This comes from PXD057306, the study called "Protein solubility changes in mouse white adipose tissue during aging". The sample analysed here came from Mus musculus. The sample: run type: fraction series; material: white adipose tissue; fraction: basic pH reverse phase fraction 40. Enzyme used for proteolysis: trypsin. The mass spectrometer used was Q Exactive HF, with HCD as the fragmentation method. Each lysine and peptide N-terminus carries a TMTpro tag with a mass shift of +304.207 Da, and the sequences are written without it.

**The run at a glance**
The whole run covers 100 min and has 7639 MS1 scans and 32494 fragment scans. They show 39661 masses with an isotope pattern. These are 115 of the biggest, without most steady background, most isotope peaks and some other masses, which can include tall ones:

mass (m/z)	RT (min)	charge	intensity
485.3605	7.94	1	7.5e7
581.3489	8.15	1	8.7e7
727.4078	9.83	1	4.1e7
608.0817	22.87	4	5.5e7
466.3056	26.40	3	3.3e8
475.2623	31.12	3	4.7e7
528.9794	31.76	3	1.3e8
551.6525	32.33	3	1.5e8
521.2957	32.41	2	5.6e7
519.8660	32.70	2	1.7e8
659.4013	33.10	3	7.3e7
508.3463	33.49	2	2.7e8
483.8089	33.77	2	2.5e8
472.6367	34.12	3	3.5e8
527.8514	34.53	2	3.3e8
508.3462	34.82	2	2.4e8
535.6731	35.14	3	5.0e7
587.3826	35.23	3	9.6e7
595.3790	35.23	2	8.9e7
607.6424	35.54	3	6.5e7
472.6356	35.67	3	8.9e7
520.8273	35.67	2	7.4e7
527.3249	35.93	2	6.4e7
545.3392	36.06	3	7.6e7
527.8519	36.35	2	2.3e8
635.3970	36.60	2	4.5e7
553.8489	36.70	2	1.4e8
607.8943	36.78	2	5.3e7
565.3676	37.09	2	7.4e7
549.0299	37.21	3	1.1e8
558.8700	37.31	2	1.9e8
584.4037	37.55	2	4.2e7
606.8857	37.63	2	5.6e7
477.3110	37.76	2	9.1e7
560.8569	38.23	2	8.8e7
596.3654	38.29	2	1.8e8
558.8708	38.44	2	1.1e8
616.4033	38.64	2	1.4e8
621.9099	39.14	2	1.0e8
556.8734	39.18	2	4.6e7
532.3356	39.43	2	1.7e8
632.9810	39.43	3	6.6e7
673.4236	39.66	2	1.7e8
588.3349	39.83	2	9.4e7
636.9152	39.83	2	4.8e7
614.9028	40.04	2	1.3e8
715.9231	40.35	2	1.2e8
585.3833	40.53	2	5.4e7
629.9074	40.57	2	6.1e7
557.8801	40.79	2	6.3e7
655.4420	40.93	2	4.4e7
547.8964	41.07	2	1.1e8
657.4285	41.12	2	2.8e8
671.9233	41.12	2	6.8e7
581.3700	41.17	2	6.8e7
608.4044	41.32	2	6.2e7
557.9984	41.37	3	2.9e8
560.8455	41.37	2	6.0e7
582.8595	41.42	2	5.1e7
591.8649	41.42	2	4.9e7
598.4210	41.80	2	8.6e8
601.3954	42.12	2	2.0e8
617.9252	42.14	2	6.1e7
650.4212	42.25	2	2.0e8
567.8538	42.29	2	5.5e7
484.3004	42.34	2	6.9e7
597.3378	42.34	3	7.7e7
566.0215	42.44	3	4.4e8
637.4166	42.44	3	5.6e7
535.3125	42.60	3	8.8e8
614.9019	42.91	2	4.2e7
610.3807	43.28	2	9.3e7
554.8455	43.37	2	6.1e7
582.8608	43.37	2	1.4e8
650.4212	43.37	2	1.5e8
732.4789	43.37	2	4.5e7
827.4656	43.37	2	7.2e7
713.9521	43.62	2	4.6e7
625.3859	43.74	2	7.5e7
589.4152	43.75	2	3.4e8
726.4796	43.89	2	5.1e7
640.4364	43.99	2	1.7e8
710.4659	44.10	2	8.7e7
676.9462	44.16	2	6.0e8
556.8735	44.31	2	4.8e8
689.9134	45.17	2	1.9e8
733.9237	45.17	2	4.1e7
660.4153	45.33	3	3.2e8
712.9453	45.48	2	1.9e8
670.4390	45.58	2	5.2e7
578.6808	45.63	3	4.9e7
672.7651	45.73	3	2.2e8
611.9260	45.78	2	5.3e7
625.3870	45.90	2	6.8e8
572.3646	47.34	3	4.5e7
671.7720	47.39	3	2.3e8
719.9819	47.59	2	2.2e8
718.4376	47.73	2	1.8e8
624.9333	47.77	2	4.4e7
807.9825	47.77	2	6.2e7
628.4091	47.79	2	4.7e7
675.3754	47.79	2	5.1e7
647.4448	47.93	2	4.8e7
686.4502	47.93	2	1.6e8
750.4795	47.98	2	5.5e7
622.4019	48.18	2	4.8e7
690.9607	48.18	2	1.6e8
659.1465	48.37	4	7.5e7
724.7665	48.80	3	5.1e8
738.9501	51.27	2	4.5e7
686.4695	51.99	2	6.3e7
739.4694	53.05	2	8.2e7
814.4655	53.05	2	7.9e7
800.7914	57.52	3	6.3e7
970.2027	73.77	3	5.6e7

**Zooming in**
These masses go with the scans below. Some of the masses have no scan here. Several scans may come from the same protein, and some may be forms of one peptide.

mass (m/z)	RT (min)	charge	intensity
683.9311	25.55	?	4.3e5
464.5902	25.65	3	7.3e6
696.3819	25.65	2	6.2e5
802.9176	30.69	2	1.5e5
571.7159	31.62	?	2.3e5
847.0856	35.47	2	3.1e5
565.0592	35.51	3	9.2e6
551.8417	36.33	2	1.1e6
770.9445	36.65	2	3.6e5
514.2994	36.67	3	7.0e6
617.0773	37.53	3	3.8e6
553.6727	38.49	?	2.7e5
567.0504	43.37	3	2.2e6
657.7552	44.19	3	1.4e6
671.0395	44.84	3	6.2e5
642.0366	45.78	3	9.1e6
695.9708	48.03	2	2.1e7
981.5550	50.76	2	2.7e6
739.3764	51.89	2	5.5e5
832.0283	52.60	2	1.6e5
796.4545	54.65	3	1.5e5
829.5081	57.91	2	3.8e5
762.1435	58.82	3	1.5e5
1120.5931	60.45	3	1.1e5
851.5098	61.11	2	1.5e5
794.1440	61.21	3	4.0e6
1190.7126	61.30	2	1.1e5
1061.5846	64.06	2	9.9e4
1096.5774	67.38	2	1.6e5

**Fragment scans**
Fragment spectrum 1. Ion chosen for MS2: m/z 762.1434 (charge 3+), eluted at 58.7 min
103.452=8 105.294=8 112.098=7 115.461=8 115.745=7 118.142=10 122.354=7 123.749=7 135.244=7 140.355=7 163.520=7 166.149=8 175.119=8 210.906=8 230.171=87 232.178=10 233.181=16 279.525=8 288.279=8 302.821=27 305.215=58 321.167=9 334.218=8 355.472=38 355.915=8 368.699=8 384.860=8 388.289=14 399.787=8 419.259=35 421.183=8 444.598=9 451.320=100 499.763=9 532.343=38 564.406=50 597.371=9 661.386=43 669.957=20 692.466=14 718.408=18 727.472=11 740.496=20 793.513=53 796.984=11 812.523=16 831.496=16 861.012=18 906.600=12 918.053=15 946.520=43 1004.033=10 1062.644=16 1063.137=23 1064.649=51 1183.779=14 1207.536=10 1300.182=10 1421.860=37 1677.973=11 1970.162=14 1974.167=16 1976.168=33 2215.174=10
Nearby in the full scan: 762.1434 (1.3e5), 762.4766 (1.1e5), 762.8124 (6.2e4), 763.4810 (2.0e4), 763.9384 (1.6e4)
Peak labels: 451.320 [y1 +K] | 564.406 [y2 +L] | 692.466 [y3 +Q] | 793.513 [y4 +T] | 906.600 [y5 +L] | 669.957 [y6²⁺ +K] | 727.472 [y7²⁺ +D] | 812.523 [y9²⁺ +GI] | 419.259 [b1 +N] | 532.343 [b2 +I] | 661.386 [b3 +E] | 718.408 [b4 +G] | 831.496 [b5 +I] | 946.520 [b6 +D] | 796.984 [b9²⁺ +KLT] | 861.012 [b10²⁺ +Q] | 305.215 [intact tag]
Rank 1: NIEGIDKLTQLK 0.99
Protein: Protein phosphatase 1 regulatory subunit 7 (Ppp1r7, Q3UM45)

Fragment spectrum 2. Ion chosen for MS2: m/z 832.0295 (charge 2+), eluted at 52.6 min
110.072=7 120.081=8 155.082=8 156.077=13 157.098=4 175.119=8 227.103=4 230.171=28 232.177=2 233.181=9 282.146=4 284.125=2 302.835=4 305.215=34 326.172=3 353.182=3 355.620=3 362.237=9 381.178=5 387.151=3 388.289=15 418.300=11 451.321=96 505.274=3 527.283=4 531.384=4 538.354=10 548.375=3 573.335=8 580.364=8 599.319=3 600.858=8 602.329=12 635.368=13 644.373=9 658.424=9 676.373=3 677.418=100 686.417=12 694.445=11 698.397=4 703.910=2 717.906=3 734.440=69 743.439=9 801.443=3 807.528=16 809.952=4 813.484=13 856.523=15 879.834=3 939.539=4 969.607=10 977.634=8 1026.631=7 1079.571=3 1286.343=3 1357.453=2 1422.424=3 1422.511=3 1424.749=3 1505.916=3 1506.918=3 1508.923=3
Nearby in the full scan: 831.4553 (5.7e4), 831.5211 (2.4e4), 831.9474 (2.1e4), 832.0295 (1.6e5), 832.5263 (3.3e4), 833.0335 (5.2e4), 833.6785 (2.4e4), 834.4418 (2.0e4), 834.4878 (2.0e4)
Peak labels: 451.321 [y1 +K] | 538.354 [y2 +S] | 694.445 [y4 +GV] | 807.528 [y5 +I] | 977.634 [y7 +GL] | 362.237 [b1 +G] | 573.335 [b3 +PN] | 686.417 [b4 +I] | 743.439 [b5 +G] | 856.523 [b6 +L] | 969.607 [b7 +I] | 1026.631 [b8 +G] | 677.418 [y4-NH3] | 658.424 [a4] | 157.098 [GV internal] | 305.215 [intact tag]
Rank 1: GPNIGLIGVSK 0.99
Protein: Acyl-coenzyme A thioesterase 6 (Acot6, Q32Q92)

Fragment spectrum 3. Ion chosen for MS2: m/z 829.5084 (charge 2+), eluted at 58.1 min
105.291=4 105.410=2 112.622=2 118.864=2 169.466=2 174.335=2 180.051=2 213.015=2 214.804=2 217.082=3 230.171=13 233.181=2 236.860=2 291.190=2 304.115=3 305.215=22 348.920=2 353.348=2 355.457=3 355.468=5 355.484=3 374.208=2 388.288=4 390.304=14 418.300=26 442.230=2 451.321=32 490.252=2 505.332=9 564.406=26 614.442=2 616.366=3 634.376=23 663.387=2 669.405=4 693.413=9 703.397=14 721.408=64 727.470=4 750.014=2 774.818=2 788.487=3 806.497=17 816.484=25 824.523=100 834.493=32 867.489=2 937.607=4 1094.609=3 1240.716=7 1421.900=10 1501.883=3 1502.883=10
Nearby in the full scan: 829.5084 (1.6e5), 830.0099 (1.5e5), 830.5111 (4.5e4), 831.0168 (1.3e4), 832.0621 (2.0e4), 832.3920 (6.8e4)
Peak labels: 451.321 [y1 +K] | 564.406 [y2 +L] | 727.470 [y3 +Y] | 824.523 [y4 +P] | 937.607 [y5 +I] | 1240.716 [y8 +SES] | 418.300 [b1 +I] | 505.332 [b2 +S] | 634.376 [b3 +E] | 721.408 [b4 +S] | 834.493 [b5 +I] | 1094.609 [b7 +PY] | 616.366 [b3-H2O] | 703.397 [b4-H2O] | 816.484 [b5-H2O] | 390.304 [a1] | 693.413 [a4] | 806.497 [a5] | 217.082 [SE internal] | 304.115 [SES internal] | 374.208 [IPY internal] | 305.215 [intact tag]
Rank 1: ISESIPYLK 0.99
Protein: Aspartyl/asparaginyl beta-hydroxylase (Asph, Q8BSY0)

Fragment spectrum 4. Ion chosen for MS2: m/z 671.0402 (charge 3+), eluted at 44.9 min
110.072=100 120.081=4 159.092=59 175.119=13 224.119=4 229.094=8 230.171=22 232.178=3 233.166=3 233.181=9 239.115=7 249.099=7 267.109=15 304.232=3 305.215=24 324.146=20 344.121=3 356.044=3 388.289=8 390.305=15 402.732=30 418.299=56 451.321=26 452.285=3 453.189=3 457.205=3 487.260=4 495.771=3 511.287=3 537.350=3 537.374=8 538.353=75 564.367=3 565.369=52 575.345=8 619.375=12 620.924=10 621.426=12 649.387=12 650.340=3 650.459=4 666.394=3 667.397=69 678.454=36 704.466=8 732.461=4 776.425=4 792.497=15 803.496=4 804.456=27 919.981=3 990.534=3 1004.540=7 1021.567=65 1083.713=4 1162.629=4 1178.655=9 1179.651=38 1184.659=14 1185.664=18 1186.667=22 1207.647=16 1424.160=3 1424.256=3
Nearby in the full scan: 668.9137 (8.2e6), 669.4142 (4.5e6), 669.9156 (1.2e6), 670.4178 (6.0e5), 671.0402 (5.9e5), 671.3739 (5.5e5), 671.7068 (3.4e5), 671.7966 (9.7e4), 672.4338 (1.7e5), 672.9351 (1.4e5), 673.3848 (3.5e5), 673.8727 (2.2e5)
Peak labels: 451.321 [y1 +K] | 538.353 [y2 +S] | 667.397 [y3 +E] | 804.456 [y4 +H] | 402.732 [y4²⁺] | 990.534 [y5 +W] | 495.771 [y5²⁺] | 418.299 [b1 +I] | 565.369 [b2 +F] | 678.454 [b3 +I] | 792.497 [b4 +N] | 1021.567 [b6 +ND] | 1207.647 [b7 +W] | 649.387 [y3-H2O] | 487.260 [y5-NH3²⁺] | 1004.540 [b6-NH3] | 390.305 [a1] | 537.374 [a2] | 650.459 [a3] | 1179.651 [a7] | 229.094 [NN internal] | 239.115 [HE-CO internal] | 249.099 [HE-H2O internal] | 267.109 [HE internal] | 324.146 [WH internal] | 344.121 [NND internal] | 453.189 [WHE internal] | 457.205 [INND internal] | 110.072 [immonium H] | 120.081 [immonium F] | 159.092 [immonium W] | 305.215 [intact tag]
Rank 1: IFINNDWHESK 0.99
Protein: Retinaldehyde dehydrogenase 3 (Aldh1a3, Q9JHW9)

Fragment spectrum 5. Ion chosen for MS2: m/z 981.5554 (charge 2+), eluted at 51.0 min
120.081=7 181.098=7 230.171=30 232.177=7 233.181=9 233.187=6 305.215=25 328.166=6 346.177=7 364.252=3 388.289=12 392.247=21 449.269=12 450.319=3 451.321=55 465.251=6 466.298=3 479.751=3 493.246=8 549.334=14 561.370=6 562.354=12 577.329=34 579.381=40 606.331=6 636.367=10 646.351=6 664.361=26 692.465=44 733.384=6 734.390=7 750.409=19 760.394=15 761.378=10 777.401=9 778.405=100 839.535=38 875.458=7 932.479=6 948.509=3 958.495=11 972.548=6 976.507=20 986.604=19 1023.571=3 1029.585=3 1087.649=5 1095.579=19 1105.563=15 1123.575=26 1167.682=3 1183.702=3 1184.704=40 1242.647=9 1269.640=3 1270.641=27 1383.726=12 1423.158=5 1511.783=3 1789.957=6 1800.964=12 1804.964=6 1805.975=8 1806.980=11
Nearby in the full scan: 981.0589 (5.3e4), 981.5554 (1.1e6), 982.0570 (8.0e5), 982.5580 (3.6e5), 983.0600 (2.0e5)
Peak labels: 451.321 [y1 +K] | 579.381 [y2 +Q] | 692.465 [y3 +L] | 839.535 [y4 +F] | 986.604 [y5 +F] | 1087.649 [y6 +T] | 1184.704 [y7 +P] | 392.247 [b1 +S] | 449.269 [b2 +G] | 577.329 [b3 +Q] | 664.361 [b4 +S] | 778.405 [b5 +N] | 875.458 [b6 +P] | 976.507 [b7 +T] | 1123.575 [b8 +F] | 1270.641 [b9 +F] | 1383.726 [b10 +L] | 1511.783 [b11 +Q] | 561.370 [y2-H2O] | 562.354 [y2-NH3] | 1167.682 [y7-NH3] | 646.351 [b4-H2O] | 760.394 [b5-H2O] | 761.378 [b5-NH3] | 958.495 [b7-H2O] | 1105.563 [b8-H2O] | 364.252 [a1] | 549.334 [a3] | 636.367 [a4] | 750.409 [a5] | 948.509 [a7] | 1095.579 [a8] | 1242.647 [a9] | 972.548 [parent-H2O²⁺] | 328.166 [PTF-H2O internal] | 346.177 [PTF internal] | 493.246 [PTFF internal] | 606.331 [PTFFL internal] | 734.390 [PTFFLQ internal] | 120.081 [immonium F] | 305.215 [intact tag]
Rank 1: SGQSNPTFFLQK 0.99
Protein: Acyl-CoA dehydrogenase family member 11 (Acad11, Q80XL6)

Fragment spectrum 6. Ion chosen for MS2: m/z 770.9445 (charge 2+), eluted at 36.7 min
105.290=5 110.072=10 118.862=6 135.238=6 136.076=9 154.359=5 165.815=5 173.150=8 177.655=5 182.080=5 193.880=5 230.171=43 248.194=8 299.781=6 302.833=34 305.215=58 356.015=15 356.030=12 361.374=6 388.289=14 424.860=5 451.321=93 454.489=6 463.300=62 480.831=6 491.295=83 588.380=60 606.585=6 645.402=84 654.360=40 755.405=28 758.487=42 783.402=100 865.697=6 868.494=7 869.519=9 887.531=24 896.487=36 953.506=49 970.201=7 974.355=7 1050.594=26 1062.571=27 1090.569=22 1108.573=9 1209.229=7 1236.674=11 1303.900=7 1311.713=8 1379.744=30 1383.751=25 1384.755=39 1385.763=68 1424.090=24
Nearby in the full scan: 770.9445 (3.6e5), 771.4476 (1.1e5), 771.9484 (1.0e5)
Peak labels: 451.321 [y1 +K] | 588.380 [y2 +H] | 645.402 [y3 +G] | 758.487 [y4 +L] | 887.531 [y5 +E] | 1050.594 [y6 +Y] | 491.295 [b1 +W] | 654.360 [b2 +Y] | 783.402 [b3 +E] | 896.487 [b4 +L] | 953.506 [b5 +G] | 1090.569 [b6 +H] | 869.519 [y5-H2O] | 463.300 [a1] | 755.405 [a3] | 868.494 [a4] | 1062.571 [a6] | 110.072 [immonium H] | 136.076 [immonium Y] | 305.215 [intact tag]
Rank 1: WYELGHK 0.99
Protein: Aspartyl/asparaginyl beta-hydroxylase (Asph, Q8BSY0)

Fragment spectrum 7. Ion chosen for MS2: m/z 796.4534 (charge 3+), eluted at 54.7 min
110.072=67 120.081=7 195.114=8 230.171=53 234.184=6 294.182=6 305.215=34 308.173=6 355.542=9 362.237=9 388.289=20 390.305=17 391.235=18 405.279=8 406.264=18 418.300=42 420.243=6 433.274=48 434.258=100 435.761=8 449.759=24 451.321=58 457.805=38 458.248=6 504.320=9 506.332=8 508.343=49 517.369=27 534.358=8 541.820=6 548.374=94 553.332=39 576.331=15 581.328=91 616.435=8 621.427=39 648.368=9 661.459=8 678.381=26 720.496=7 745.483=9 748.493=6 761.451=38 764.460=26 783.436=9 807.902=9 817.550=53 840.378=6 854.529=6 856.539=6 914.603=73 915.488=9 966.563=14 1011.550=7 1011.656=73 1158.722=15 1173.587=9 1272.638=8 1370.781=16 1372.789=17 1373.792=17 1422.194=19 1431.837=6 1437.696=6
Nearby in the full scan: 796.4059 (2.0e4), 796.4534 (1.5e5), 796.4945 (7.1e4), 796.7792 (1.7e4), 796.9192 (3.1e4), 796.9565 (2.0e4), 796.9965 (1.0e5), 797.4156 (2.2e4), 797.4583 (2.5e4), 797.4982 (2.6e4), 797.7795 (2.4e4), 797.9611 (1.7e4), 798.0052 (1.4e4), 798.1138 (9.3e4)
Peak labels: 451.321 [y1 +K] | 548.374 [y2 +P] | 661.459 [y3 +L] | 362.237 [b1 +G] | 433.274 [b2 +A] | 915.488 [b7] | 1272.638 [b10 +IED] | 783.436 [b6-H2O] | 1011.550 [b8-NH3] | 405.279 [a2] | 308.173 [HGL internal] | 110.072 [immonium H] | 120.081 [immonium F] | 305.215 [intact tag]
Rank 1: GAPPSSNIEDFHGLLPK 0.65
Protein: Matrin-3 (Matr3, Q8K310), if the peptide is right
Probable co-eluting peptide: EFPPPVLGK, 2+, precursor 796.49. Ions: 508.343 [y2] | 581.328 [b2] | 621.427 [y3] | 678.381 [b3] | 720.496 [y4] | 817.550 [y5] | 914.603 [y6] | 1011.656 [y7] | 1158.722 [y8]

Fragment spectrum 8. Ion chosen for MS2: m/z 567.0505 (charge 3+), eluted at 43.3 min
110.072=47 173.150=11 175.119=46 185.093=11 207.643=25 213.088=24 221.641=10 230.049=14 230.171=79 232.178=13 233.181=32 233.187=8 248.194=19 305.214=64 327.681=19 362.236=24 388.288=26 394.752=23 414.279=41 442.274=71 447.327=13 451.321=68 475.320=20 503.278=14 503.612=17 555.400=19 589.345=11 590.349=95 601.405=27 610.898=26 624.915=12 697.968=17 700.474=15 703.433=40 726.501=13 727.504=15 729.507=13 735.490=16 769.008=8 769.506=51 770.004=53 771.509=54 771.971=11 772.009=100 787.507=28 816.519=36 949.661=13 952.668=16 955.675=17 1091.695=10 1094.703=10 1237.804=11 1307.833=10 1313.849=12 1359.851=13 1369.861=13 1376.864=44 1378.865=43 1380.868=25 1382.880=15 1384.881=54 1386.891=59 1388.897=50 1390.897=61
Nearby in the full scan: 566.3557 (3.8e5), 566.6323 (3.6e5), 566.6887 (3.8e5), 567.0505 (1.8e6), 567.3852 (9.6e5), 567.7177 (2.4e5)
Peak labels: 451.321 [y1 +K] | 555.400 [y4²⁺ +LLK] | 362.236 [b1 +G] | 475.320 [b2 +I] | 590.349 [b3 +D] | 703.433 [b4 +L] | 816.519 [b5 +L] | 624.915 [b6²⁺ +K] | 447.327 [a2] | 305.214 [intact tag]
Rank 1: GIDLLKK 0.65 or GLDLLKK 0.30
Mass alone cannot separate the I and L versions.
Protein: Matrin-3 (Matr3, Q8K310) (or a close relative)

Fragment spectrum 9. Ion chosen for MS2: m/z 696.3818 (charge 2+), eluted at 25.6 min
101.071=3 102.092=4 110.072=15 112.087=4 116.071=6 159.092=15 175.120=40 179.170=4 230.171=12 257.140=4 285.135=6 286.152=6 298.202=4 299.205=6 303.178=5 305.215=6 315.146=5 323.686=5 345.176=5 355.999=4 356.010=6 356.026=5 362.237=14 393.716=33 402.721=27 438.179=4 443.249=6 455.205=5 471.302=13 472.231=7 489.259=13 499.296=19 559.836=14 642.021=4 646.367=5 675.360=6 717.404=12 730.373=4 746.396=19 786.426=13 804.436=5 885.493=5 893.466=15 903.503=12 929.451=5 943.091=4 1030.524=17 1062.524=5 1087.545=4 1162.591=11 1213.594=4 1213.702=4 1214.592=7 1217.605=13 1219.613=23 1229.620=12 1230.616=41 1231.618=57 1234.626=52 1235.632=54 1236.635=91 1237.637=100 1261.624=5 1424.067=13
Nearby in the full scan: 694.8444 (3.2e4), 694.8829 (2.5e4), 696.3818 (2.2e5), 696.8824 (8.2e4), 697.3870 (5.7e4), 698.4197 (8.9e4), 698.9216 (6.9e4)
Peak labels: 175.120 [y1 +R] | 303.178 [y2 +Q] | 489.259 [y3 +W] | 675.360 [y5 +SV] | 746.396 [y6 +A] | 893.466 [y7 +F] | 1030.524 [y8 +H] | 362.237 [b1 +G] | 499.296 [b2 +H] | 646.367 [b3 +F] | 717.404 [b4 +A] | 804.436 [b5 +S] | 402.721 [b5²⁺] | 903.503 [b6 +V] | 286.152 [y2-NH3] | 472.231 [y3-NH3] | 786.426 [b5-H2O] | 393.716 [b5-H2O²⁺] | 885.493 [b6-H2O] | 443.249 [b6-H2O²⁺] | 471.302 [a2] | 101.071 [immonium Q] | 110.072 [immonium H] | 112.087 [immonium R-NH3] | 159.092 [immonium W] | 305.215 [intact tag]
Rank 1: GHFASVWQR 0.99
Protein: Aspartyl/asparaginyl beta-hydroxylase (Asph, Q8BSY0)

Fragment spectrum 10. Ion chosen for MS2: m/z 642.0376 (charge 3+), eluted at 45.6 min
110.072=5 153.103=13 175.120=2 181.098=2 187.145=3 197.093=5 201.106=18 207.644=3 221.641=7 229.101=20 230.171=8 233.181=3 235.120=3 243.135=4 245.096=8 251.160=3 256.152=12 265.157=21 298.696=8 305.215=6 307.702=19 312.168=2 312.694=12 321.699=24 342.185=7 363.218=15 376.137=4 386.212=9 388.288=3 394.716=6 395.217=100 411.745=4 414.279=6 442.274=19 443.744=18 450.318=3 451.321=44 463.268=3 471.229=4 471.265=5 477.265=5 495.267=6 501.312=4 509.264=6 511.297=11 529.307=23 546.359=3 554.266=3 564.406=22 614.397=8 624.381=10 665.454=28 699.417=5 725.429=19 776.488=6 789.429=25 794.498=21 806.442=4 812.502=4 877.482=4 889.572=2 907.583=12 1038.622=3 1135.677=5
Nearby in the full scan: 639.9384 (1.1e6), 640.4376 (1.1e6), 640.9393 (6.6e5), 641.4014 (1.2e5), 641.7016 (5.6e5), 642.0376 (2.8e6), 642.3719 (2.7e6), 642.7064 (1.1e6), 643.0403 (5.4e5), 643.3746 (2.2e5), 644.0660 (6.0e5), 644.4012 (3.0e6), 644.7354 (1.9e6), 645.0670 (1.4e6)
Peak labels: 451.321 [y1 +K] | 564.406 [y2 +L] | 665.454 [y3 +T] | 794.498 [y4 +E] | 907.583 [y5 +L] | 1038.622 [y6 +M] | 1135.677 [y7 +P] | 442.274 [b1 +H] | 221.641 [b1²⁺] | 529.307 [b2 +S] | 265.157 [b2²⁺] | 321.699 [b3²⁺ +L] | 789.429 [b4 +M(ox)] | 395.217 [b4²⁺] | 443.744 [b5²⁺ +P] | 509.264 [b6²⁺ +M] | 776.488 [y4-H2O] | 889.572 [y5-H2O] | 511.297 [b2-H2O] | 256.152 [b2-H2O²⁺] | 624.381 [b3-H2O] | 312.694 [b3-H2O²⁺] | 725.429 [b4-CH4SO] | 386.212 [b4-H2O²⁺] | 414.279 [a1] | 501.312 [a2] | 614.397 [a3] | 201.106 [PM-CO internal] | 229.101 [PM internal] | 243.135 [LE internal] | 245.096 [M(ox)P internal] | 342.185 [PML internal] | 376.137 [M(ox)PM internal] | 471.229 [PMLE internal] | 110.072 [immonium H] | 305.215 [intact tag]
Rank 1: HSLM(ox)PMLETLK 0.99
Protein: Apolipoprotein A-I (Apoa1, Q00623)

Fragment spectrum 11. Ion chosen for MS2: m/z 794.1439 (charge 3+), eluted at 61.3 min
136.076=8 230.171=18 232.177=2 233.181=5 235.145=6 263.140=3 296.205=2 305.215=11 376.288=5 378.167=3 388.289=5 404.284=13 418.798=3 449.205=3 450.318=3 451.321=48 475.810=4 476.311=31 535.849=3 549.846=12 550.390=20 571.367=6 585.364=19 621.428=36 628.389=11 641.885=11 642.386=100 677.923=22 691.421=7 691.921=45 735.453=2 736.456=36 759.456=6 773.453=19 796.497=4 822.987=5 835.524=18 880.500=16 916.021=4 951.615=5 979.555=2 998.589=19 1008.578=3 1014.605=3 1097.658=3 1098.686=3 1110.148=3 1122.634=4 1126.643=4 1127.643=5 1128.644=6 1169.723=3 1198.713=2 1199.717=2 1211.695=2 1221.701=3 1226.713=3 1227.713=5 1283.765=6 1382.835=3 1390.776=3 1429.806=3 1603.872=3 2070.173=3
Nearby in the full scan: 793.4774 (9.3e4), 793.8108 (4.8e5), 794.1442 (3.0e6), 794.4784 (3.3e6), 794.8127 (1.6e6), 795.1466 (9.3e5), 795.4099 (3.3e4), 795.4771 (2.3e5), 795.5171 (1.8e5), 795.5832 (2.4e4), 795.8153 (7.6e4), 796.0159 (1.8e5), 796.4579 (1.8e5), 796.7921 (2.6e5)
Peak labels: 451.321 [y1 +K] | 550.390 [y2 +V] | 621.428 [y3 +A] | 736.456 [y4 +D] | 835.524 [y5 +V] | 998.589 [y6 +Y] | 1097.658 [y7 +V] | 1211.695 [y8 +N] | 1429.806 [y10 +FA] | 404.284 [b1 +V] | 418.798 [b2²⁺ +K] | 951.615 [b3 +D] | 476.311 [b3²⁺] | 1098.686 [b4 +F] | 549.846 [b4²⁺] | 1169.723 [b5 +A] | 585.364 [b5²⁺] | 1283.765 [b6 +N] | 642.386 [b6²⁺] | 1382.835 [b7 +V] | 691.921 [b7²⁺] | 773.453 [b8²⁺ +Y] | 822.987 [b9²⁺ +V] | 880.500 [b10²⁺ +D] | 916.021 [b11²⁺ +A] | 376.288 [a1] | 235.145 [VY-CO internal] | 263.140 [VY internal] | 378.167 [YVD internal] | 449.205 [YVDA internal] | 136.076 [immonium Y] | 305.215 [intact tag]
Rank 1: VKDFANVYVDAVK 0.99
Protein: Apolipoprotein A-I (Apoa1, Q00623)

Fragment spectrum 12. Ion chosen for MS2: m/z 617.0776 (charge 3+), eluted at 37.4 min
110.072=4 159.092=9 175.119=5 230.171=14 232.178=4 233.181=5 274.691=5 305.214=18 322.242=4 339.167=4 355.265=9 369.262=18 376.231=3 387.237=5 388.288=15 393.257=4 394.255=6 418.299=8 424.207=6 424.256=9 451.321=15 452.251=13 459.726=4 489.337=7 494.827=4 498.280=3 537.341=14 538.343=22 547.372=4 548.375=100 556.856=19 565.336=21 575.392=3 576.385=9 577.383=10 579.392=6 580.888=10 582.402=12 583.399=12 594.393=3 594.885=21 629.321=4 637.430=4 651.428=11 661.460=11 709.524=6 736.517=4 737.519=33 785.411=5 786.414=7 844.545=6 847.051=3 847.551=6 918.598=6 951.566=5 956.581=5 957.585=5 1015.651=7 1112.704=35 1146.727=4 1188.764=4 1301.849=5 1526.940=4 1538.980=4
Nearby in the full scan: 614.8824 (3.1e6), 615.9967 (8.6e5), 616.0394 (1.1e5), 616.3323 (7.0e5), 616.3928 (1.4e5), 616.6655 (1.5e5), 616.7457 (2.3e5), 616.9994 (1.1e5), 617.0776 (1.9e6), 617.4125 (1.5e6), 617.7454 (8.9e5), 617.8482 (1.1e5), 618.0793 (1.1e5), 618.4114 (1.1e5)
Peak labels: 451.321 [y1 +K] | 548.375 [y2 +P] | 274.691 [y2²⁺] | 661.460 [y3 +L] | 918.598 [y6 +GSL] | 1015.651 [y7 +P] | 1112.704 [y8 +P] | 556.856 [y8²⁺] | 737.519 [b1 +K] | 369.262 [b1²⁺] | 494.827 [b4²⁺ +PPG] | 538.343 [b5²⁺ +S] | 1188.764 [b6 +L] | 594.885 [b6²⁺] | 1301.849 [b7 +L] | 651.428 [b7²⁺] | 844.545 [y5-NH3] | 709.524 [a1] | 339.167 [PPGS internal] | 452.251 [PPGSL internal] | 565.336 [PPGSLL internal] | 305.214 [intact tag]
Rank 1: KPPGSLLPK 0.99
Protein: Acyl-CoA dehydrogenase family member 11 (Acad11, Q80XL6)

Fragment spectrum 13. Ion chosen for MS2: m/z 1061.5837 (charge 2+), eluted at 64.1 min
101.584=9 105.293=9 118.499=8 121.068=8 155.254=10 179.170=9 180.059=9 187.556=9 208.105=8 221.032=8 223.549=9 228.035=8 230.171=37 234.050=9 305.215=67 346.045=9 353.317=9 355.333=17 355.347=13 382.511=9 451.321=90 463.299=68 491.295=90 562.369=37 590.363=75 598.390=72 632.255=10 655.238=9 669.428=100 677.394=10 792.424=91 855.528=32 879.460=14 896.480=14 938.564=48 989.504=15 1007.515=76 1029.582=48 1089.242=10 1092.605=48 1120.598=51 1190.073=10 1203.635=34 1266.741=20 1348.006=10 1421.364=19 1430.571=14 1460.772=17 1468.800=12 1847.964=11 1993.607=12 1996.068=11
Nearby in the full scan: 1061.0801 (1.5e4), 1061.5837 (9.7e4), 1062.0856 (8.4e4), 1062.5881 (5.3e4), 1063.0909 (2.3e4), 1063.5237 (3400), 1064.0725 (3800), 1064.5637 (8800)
Peak labels: 451.321 [y1 +K] | 598.390 [y2 +F] | 669.428 [y3 +A] | 855.528 [y5 +SV] | 491.295 [b1 +W] | 590.363 [b2 +V] | 677.394 [b3 +S] | 792.424 [b4 +D] | 879.460 [b5 +S] | 1007.515 [b6 +Q] | 1120.598 [b7 +I] | 938.564 [y6-CH4SO] | 1266.741 [y9-CH4SO] | 1468.800 [y11-CH4SO] | 989.504 [b6-H2O] | 1203.635 [b8-CH4SO] | 1460.772 [b11-CH4SO] | 463.299 [a1] | 562.369 [a2] | 1092.605 [a7] | 1029.582 [parent-CH4SO²⁺] | 305.215 [intact tag]
Rank 1: WVSDSQIM(ox)SVAFK 0.99
Protein: Macrophage mannose receptor 1 (Mrc1, Q61830)

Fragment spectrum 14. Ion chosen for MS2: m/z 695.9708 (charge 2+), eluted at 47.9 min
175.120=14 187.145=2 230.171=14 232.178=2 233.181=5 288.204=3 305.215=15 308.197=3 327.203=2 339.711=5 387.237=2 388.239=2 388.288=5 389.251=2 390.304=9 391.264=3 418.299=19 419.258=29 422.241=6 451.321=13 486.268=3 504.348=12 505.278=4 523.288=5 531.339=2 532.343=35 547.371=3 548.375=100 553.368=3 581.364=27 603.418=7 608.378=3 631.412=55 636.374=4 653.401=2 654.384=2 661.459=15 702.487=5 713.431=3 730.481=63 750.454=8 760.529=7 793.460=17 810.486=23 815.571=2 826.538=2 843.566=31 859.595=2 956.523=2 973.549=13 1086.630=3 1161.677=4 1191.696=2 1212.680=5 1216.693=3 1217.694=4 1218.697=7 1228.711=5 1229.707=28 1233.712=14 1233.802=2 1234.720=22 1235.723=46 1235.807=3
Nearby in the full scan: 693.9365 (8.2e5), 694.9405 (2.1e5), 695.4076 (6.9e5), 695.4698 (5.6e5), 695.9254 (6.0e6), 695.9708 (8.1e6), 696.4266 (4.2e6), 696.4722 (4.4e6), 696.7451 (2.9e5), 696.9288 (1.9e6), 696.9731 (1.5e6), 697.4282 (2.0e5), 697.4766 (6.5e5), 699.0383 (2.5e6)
Peak labels: 451.321 [y1 +K] | 548.375 [y2 +P] | 661.459 [y3 +I] | 760.529 [y4 +V] | 859.595 [y5 +V] | 419.258 [b1 +N] | 532.343 [b2 +L] | 631.412 [b3 +V] | 730.481 [b4 +V] | 843.566 [b5 +I] | 826.538 [b5-NH3] | 391.264 [a1] | 504.348 [a2] | 603.418 [a3] | 702.487 [a4] | 815.571 [a5] | 305.215 [intact tag]
Rank 1: NLVVIPK 0.99
Protein: Aldo-keto reductase family 1 member B1 (Akr1b1, P45376)
Probable co-eluting peptide: LYPPLNTIR, 2+, precursor 695.92. Ions: 175.120 [y1] | 288.204 [y2] | 389.251 [y3] | 581.364 [b2] | 713.431 [y6] | 810.486 [y7] | 973.549 [y8]

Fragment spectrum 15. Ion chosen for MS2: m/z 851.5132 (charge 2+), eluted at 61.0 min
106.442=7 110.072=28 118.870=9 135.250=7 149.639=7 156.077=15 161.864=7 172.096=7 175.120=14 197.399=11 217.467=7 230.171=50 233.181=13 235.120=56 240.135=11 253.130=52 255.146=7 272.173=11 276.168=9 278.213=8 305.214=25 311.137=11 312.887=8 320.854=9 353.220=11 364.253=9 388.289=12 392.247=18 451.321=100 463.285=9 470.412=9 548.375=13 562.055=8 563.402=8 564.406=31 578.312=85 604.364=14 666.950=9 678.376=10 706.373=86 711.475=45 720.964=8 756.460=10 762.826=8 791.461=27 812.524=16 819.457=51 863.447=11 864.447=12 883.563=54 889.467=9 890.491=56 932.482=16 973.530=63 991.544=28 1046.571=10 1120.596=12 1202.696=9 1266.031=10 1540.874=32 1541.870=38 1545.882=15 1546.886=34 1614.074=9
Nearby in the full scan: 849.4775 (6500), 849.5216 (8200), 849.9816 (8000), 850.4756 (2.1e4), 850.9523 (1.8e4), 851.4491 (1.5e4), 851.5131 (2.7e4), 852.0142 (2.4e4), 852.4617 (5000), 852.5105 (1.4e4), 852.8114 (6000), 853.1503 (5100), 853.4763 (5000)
Peak labels: 451.321 [y1 +K] | 564.406 [y2 +L] | 711.475 [y3 +F] | 812.524 [y4 +T] | 883.563 [y5 +A] | 392.247 [b1 +S] | 463.285 [b2 +A] | 578.312 [b3 +D] | 706.373 [b4 +Q] | 819.457 [b5 +L] | 890.491 [b6 +A] | 991.544 [b7 +T] | 973.530 [b7-H2O] | 1120.596 [b8-H2O] | 364.253 [a1] | 678.376 [a4] | 791.461 [a5] | 305.214 [intact tag]
Rank 1: SADQLATFLK 0.99
Protein: FRY like transcription coactivator (Fryl, F8VQ05)

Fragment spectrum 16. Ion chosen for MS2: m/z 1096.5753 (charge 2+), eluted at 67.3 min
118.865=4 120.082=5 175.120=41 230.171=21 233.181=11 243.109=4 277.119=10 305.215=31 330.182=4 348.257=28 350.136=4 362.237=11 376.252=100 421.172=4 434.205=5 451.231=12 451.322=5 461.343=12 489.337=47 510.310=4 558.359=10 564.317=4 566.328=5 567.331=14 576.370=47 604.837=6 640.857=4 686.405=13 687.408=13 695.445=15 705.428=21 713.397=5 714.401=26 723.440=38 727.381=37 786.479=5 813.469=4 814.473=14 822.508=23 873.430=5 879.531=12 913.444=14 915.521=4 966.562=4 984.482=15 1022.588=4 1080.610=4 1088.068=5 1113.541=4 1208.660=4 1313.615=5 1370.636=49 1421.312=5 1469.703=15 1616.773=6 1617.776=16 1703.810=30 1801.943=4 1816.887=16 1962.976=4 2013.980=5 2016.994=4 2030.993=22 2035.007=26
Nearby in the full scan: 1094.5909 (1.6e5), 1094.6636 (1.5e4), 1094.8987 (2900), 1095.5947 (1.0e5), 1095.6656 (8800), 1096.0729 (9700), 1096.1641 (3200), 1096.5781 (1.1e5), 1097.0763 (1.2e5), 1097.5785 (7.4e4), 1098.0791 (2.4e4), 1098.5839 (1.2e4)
Peak labels: 175.120 [y1 +R] | 451.231 [y3 +FE] | 564.317 [y4 +I] | 727.381 [y5 +Y] | 913.444 [y7 +GE] | 984.482 [y8 +A] | 1313.615 [y11 +SNQ] | 1370.636 [y12 +G] | 1469.703 [y13 +V] | 1616.773 [y14 +F] | 1703.810 [y15 +S] | 1816.887 [y16 +I] | 376.252 [b1 +A] | 489.337 [b2 +I] | 576.370 [b3 +S] | 723.440 [b4 +F] | 822.508 [b5 +V] | 879.531 [b6 +G] | 966.562 [b7 +S] | 1080.610 [b8 +N] | 1208.660 [b9 +Q] | 434.205 [y3-NH3] | 558.359 [b3-H2O] | 705.428 [b4-H2O] | 348.257 [a1] | 461.343 [a2] | 695.445 [a4] | 1088.068 [parent-NH3²⁺] | 243.109 [NQ internal] | 277.119 [FE internal] | 350.136 [GEY internal] | 421.172 [AGEY internal] | 120.082 [immonium F] | 305.215 [intact tag]
Rank 1: AISFVGSNQAGEYIFER 0.99
Protein: Methylmalonate-semialdehyde/malonate-semialdehyde dehydrogenase [acylating], mitochondrial (Aldh6a1, Q9EQ20)

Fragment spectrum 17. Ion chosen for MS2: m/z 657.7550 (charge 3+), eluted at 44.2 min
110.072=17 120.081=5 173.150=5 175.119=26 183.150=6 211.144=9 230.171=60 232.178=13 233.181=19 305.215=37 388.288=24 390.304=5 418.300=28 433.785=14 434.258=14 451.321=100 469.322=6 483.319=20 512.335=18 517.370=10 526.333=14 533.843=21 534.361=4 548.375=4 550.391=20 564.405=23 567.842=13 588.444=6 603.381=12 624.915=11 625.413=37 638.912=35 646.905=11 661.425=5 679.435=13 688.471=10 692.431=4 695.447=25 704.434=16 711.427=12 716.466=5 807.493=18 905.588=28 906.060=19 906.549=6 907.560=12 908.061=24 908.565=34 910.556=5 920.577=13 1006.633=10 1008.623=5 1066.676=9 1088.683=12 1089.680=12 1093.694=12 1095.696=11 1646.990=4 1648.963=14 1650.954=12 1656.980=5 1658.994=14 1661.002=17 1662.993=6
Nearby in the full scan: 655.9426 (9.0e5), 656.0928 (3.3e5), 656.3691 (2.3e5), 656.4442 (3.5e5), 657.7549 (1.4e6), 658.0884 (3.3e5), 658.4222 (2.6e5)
Peak labels: 451.321 [y1 +K] | 564.405 [y2 +I] | 695.447 [y3 +M] | 905.588 [y5 +PL] | 1006.633 [y6 +T] | 434.258 [b1 +E] | 433.785 [b2²⁺ +K] | 483.319 [b3²⁺ +V] | 1066.676 [b4 +T] | 533.843 [b4²⁺] | 638.912 [b6²⁺ +PL] | 704.434 [b7²⁺ +M] | 1088.683 [y7-NH3] | 305.215 [intact tag] | 1089.680 [y7-NH3 M+1]
Rank 1: EKVTPLMIK 0.99
Protein: Selenide, water dikinase 2 (Sephs2, P97364)

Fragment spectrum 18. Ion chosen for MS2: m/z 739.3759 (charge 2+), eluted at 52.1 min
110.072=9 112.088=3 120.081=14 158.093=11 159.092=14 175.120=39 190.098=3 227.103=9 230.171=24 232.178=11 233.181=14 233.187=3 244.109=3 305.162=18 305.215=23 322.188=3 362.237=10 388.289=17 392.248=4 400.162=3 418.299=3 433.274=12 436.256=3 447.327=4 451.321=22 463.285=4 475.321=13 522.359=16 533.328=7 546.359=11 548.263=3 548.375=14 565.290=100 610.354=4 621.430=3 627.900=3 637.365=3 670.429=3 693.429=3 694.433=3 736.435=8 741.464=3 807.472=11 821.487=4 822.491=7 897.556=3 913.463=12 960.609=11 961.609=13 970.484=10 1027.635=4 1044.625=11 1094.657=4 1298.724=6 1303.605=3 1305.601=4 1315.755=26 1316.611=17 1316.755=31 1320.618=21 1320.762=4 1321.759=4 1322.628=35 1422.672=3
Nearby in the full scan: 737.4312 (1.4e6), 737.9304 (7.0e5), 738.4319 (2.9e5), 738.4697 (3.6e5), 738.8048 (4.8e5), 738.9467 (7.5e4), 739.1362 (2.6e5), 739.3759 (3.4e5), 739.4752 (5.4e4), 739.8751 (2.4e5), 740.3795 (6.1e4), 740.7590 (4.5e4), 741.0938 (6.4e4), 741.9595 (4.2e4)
Peak labels: 175.120 [y1 +R] | 322.188 [y2 +F] | 565.290 [y4 +GW] | 392.248 [b1 +S] | 463.285 [b2 +A] | 610.354 [b3 +F] | 913.463 [b6 +TSD] | 970.484 [b7 +G] | 158.093 [y1-NH3] | 305.162 [y2-NH3] | 548.263 [y4-NH3] | 112.088 [immonium R-NH3] | 120.081 [immonium F] | 159.092 [immonium W] | 305.215 [intact tag]
Rank 1: SAFTSDGWFR 0.99
Protein: Malonate--CoA ligase ACSF3, mitochondrial (Acsf3, Q3URE1)
Probable co-eluting peptide: QFGVAPLTIAR, 2+, precursor 738.95. Ions: 637.365 [b3] | 670.429 [y6] | 736.435 [b4] | 741.464 [y7] | 807.472 [b5] | 897.556 [y9] | 1044.625 [y10]

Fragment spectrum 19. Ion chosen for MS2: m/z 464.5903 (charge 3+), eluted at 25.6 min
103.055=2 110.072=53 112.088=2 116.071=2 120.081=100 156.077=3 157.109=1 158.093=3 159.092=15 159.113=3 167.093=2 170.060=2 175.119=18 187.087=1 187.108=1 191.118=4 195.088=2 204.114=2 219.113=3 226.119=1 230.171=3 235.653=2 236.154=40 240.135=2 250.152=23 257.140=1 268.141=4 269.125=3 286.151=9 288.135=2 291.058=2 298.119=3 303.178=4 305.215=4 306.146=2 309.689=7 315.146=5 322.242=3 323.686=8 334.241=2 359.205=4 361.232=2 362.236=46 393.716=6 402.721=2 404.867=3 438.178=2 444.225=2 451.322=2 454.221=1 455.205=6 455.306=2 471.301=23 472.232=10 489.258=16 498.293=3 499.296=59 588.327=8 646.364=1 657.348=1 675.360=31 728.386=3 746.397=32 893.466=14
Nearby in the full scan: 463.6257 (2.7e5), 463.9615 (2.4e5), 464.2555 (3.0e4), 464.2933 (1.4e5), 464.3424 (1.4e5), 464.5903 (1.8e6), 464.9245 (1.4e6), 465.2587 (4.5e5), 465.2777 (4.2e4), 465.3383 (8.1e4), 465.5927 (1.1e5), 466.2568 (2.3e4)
Same neutral mass as scan 9, in a different charge state and at about the same time. Recurring here: that scan's b3, b5²⁺, y1, y2, y3, y5, y6 and y7.
Peak labels: 175.119 [y1 +R] | 303.178 [y2 +Q] | 489.258 [y3 +W] | 588.327 [y4 +V] | 675.360 [y5 +S] | 746.397 [y6 +A] | 893.466 [y7 +F] | 362.236 [b1 +G] | 499.296 [b2 +H] | 250.152 [b2²⁺] | 646.364 [b3 +F] | 323.686 [b3²⁺] | 359.205 [b4²⁺ +A] | 402.721 [b5²⁺ +S] | 157.109 [y1-H2O] | 158.093 [y1-NH3] | 286.151 [y2-NH3] | 472.232 [y3-NH3] | 657.348 [y5-H2O] | 728.386 [y6-H2O] | 393.716 [b5-H2O²⁺] | 334.241 [a1] | 471.301 [a2] | 159.113 [SV-CO internal] | 187.108 [SV internal] | 191.118 [FA-CO internal] | 219.113 [FA internal] | 288.135 [FAS-H2O internal] | 306.146 [FAS internal] | 315.146 [WQ internal] | 444.225 [ASVW internal] | 110.072 [immonium H] | 112.088 [immonium R-NH3] | 120.081 [immonium F] | 159.092 [immonium W] | 305.215 [intact tag]
Rank 1: GHFASVWQR 0.99
Protein: Aspartyl/asparaginyl beta-hydroxylase (Asph, Q8BSY0)

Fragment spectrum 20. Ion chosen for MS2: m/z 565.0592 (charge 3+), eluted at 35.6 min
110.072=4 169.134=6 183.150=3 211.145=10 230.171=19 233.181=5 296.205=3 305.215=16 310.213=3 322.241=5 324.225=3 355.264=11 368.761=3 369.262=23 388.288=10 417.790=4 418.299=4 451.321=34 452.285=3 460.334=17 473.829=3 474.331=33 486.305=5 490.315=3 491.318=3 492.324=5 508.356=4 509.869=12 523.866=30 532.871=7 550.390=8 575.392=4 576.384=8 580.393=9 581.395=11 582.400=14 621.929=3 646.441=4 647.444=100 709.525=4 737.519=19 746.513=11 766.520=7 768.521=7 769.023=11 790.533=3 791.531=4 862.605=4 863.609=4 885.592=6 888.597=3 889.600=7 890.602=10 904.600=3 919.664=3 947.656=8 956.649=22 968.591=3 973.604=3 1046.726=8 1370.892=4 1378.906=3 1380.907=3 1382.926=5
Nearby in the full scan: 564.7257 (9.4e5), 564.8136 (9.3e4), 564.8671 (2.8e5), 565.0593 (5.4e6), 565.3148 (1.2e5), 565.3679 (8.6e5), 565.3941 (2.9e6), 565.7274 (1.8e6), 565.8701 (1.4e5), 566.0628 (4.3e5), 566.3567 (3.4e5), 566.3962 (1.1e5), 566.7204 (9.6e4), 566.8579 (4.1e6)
Peak labels: 451.321 [y1 +K] | 550.390 [y2 +V] | 647.444 [y3 +P] | 324.225 [y3²⁺] | 746.513 [y4 +V] | 956.649 [y6 +PL] | 737.519 [b1 +K] | 369.262 [b1²⁺] | 417.790 [b2²⁺ +P] | 947.656 [b3 +L] | 474.331 [b3²⁺] | 1046.726 [b4 +V] | 523.866 [b4²⁺] | 621.929 [b6²⁺ +PV] | 709.525 [a1] | 919.664 [a3] | 183.150 [PL-CO internal] | 211.145 [PL internal] | 310.213 [PLV internal] | 305.215 [intact tag]
Rank 1: KPLVPVK 0.99
Protein: Sulfotransferase 1A1 (Sult1a1, P52840)

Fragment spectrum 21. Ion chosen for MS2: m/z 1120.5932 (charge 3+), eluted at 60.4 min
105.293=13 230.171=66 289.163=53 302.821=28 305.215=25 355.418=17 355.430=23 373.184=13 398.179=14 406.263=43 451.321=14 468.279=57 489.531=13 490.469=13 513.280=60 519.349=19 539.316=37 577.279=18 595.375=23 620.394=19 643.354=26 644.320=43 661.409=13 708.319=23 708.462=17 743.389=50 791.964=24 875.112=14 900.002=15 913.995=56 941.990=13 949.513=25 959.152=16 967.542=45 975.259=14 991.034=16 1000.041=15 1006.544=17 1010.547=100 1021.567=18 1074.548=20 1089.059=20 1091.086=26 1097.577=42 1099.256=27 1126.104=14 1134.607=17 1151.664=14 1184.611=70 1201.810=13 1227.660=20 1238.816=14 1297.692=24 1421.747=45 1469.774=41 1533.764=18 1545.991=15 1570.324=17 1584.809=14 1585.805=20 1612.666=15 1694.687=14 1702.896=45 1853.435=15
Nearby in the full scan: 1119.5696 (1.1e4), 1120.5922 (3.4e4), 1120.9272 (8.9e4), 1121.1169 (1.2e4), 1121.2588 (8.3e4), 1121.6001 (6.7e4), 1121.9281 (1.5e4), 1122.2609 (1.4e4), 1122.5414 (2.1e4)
Peak labels: 577.279 [y5] | 708.319 [y6 +M] | 1074.548 [y10] | 406.263 [b1 +T] | 519.349 [b2 +I] | 620.394 [b3 +T] | 1021.567 [b6 +SQW] | 791.964 [b8²⁺ +KE] | 913.995 [b10²⁺ +ED] | 949.513 [b11²⁺ +A] | 1000.041 [b12²⁺ +T] | 1227.660 [b17²⁺] | 513.280 [y5-CH4SO] | 644.320 [y6-CH4SO] | 743.389 [y7-CH4SO] | 1010.547 [y10-CH4SO] | 1097.577 [y11-CH4SO] | 1184.611 [y12-CH4SO] | 1297.692 [y13-CH4SO] | 1469.774 [y15-CH4SO] | 991.034 [b12-H2O²⁺] | 1091.086 [b14-H2O²⁺] | 1134.607 [b15-H2O²⁺] | 1584.809 [b24-NH3²⁺] | 1099.256 [parent-CH4SO³⁺] | 305.215 [intact tag]
Rank 1: TITSQWKEEDATLSSPAVVMPTM(ox)GR 0.95
Protein: Methylmalonate-semialdehyde/malonate-semialdehyde dehydrogenase [acylating], mitochondrial (Aldh6a1, Q9EQ20)
Probable co-eluting peptide: YAPSGFYIASGDISGK, 2+, precursor 1121.11. Ions: 451.321 [y1] | 539.316 [b2] | 595.375 [y3] | 708.462 [y4] | 967.542 [y7] | 1151.664 [y9] | 1533.764 [b12] | 1702.896 [y14]

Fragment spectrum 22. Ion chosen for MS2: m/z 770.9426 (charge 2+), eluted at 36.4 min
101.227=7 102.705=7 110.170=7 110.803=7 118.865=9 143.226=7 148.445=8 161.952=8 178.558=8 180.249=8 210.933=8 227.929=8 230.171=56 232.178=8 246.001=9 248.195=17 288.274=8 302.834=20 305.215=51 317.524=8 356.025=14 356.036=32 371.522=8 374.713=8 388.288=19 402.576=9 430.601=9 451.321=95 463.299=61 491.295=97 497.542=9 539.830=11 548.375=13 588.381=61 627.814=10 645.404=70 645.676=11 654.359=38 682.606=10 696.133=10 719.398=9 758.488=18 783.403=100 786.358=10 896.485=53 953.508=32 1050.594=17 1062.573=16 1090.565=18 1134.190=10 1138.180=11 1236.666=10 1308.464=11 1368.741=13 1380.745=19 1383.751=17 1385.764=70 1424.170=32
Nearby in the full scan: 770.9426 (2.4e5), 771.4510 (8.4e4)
The same precursor as scan 6 and at about the same time. Shared peaks include scan 6's b4, b5, b6, y1, y2, y3, y4 and y6.
Peak labels: 451.321 [y1 +K] | 588.381 [y2 +H] | 645.404 [y3 +G] | 758.488 [y4 +L] | 1050.594 [y6 +YE] | 491.295 [b1 +W] | 654.359 [b2 +Y] | 783.403 [b3 +E] | 896.485 [b4 +L] | 953.508 [b5 +G] | 1090.565 [b6 +H] | 463.299 [a1] | 1062.573 [a6] | 305.215 [intact tag]
Rank 1: WYELGHK 0.99
Protein: Aspartyl/asparaginyl beta-hydroxylase (Asph, Q8BSY0)

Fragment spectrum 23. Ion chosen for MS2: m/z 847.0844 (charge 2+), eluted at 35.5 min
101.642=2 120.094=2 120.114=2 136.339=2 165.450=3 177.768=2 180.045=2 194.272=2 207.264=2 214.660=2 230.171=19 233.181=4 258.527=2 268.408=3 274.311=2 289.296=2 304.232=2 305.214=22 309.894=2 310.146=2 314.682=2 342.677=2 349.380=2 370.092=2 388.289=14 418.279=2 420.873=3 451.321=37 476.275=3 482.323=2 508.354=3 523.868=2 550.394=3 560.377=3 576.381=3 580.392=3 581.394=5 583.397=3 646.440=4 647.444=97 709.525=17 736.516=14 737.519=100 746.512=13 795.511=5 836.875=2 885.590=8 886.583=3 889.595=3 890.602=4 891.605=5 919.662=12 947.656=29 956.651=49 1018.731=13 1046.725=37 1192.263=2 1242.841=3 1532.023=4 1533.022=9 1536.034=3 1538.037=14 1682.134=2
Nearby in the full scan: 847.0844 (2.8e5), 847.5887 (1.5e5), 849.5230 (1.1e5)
Same neutral mass as scan 20, at another charge and at about the same time. The peaks in common include that scan's b3, b4, b4²⁺, y1, y2, y3, y4 and y6.
Peak labels: 451.321 [y1 +K] | 550.394 [y2 +V] | 647.444 [y3 +P] | 746.512 [y4 +V] | 956.651 [y6 +PL] | 737.519 [b1 +K] | 947.656 [b3 +PL] | 1046.725 [b4 +V] | 523.868 [b4²⁺] | 1242.841 [b6 +PV] | 709.525 [a1] | 919.662 [a3] | 1018.731 [a4] | 305.214 [intact tag]
Rank 1: KPLVPVK 0.95
Protein: Sulfotransferase 1A1 (Sult1a1, P52840)

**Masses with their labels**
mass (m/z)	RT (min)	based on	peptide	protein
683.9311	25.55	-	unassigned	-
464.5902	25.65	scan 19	GHFASVWQR	Asph
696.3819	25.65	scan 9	GHFASVWQR	Asph
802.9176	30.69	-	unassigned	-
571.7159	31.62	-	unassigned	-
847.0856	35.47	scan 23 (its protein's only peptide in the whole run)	KPLVPVK	Sult1a1 (rests on one peptide)
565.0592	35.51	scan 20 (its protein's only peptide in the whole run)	KPLVPVK	Sult1a1 (rests on one peptide)
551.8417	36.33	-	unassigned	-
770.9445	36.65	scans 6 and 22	WYELGHK	Asph
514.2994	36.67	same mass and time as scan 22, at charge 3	WYELGHK	Asph
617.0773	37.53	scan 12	KPPGSLLPK	Acad11
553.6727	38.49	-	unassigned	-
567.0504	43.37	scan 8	GIDLLKK (I or L uncertain)	Matr3 (or a close relative)
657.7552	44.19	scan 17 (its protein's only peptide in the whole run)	EKVTPLMIK	Sephs2 (rests on one peptide)
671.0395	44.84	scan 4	IFINNDWHESK	Aldh1a3
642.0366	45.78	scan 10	HSLM(ox)PMLETLK	Apoa1
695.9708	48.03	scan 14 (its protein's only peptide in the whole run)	NLVVIPK	Akr1b1 (rests on one peptide)
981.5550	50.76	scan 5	SGQSNPTFFLQK	Acad11
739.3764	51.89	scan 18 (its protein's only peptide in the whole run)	SAFTSDGWFR	Acsf3 (rests on one peptide)
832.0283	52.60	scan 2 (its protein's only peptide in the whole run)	GPNIGLIGVSK	Acot6 (rests on one peptide)
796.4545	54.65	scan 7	GAPPSSNIEDFHGLLPK (uncertain)	Matr3, if the peptide is right
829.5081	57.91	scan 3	ISESIPYLK	Asph
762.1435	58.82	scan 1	NIEGIDKLTQLK	Ppp1r7
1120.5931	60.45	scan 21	TITSQWKEEDATLSSPAVVMPTM(ox)GR	Aldh6a1
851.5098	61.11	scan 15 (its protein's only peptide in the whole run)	SADQLATFLK	Fryl (rests on one peptide)
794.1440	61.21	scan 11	VKDFANVYVDAVK	Apoa1
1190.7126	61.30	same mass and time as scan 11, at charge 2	VKDFANVYVDAVK	Apoa1
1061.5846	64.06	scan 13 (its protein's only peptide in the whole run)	WVSDSQIM(ox)SVAFK	Mrc1 (rests on one peptide)
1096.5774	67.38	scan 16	AISFVGSNQAGEYIFER	Aldh6a1

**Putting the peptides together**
- Scans 3, 6, 9, 19 and 22: 3 peptides of Aspartyl/asparaginyl beta-hydroxylase (Asph, Q8BSY0). These scans cover residues 487-495, 529-535 and 537-545 of its 741 residues.
- Scans 5 and 12: 2 peptides of Acyl-CoA dehydrogenase family member 11 (Acad11, Q80XL6). These scans cover residues 49-60 and 70-78 of its 779 residues.
- Scans 10 and 11: 2 peptides of Apolipoprotein A-I (Apoa1, Q00623). These scans cover residues 34-46 and 237-247 of its 264 residues.
- Scans 16 and 21: 2 peptides of Methylmalonate-semialdehyde/malonate-semialdehyde dehydrogenase [acylating], mitochondrial (Aldh6a1, Q9EQ20). These scans cover residues 256-272 and 511-535 of its 535 residues.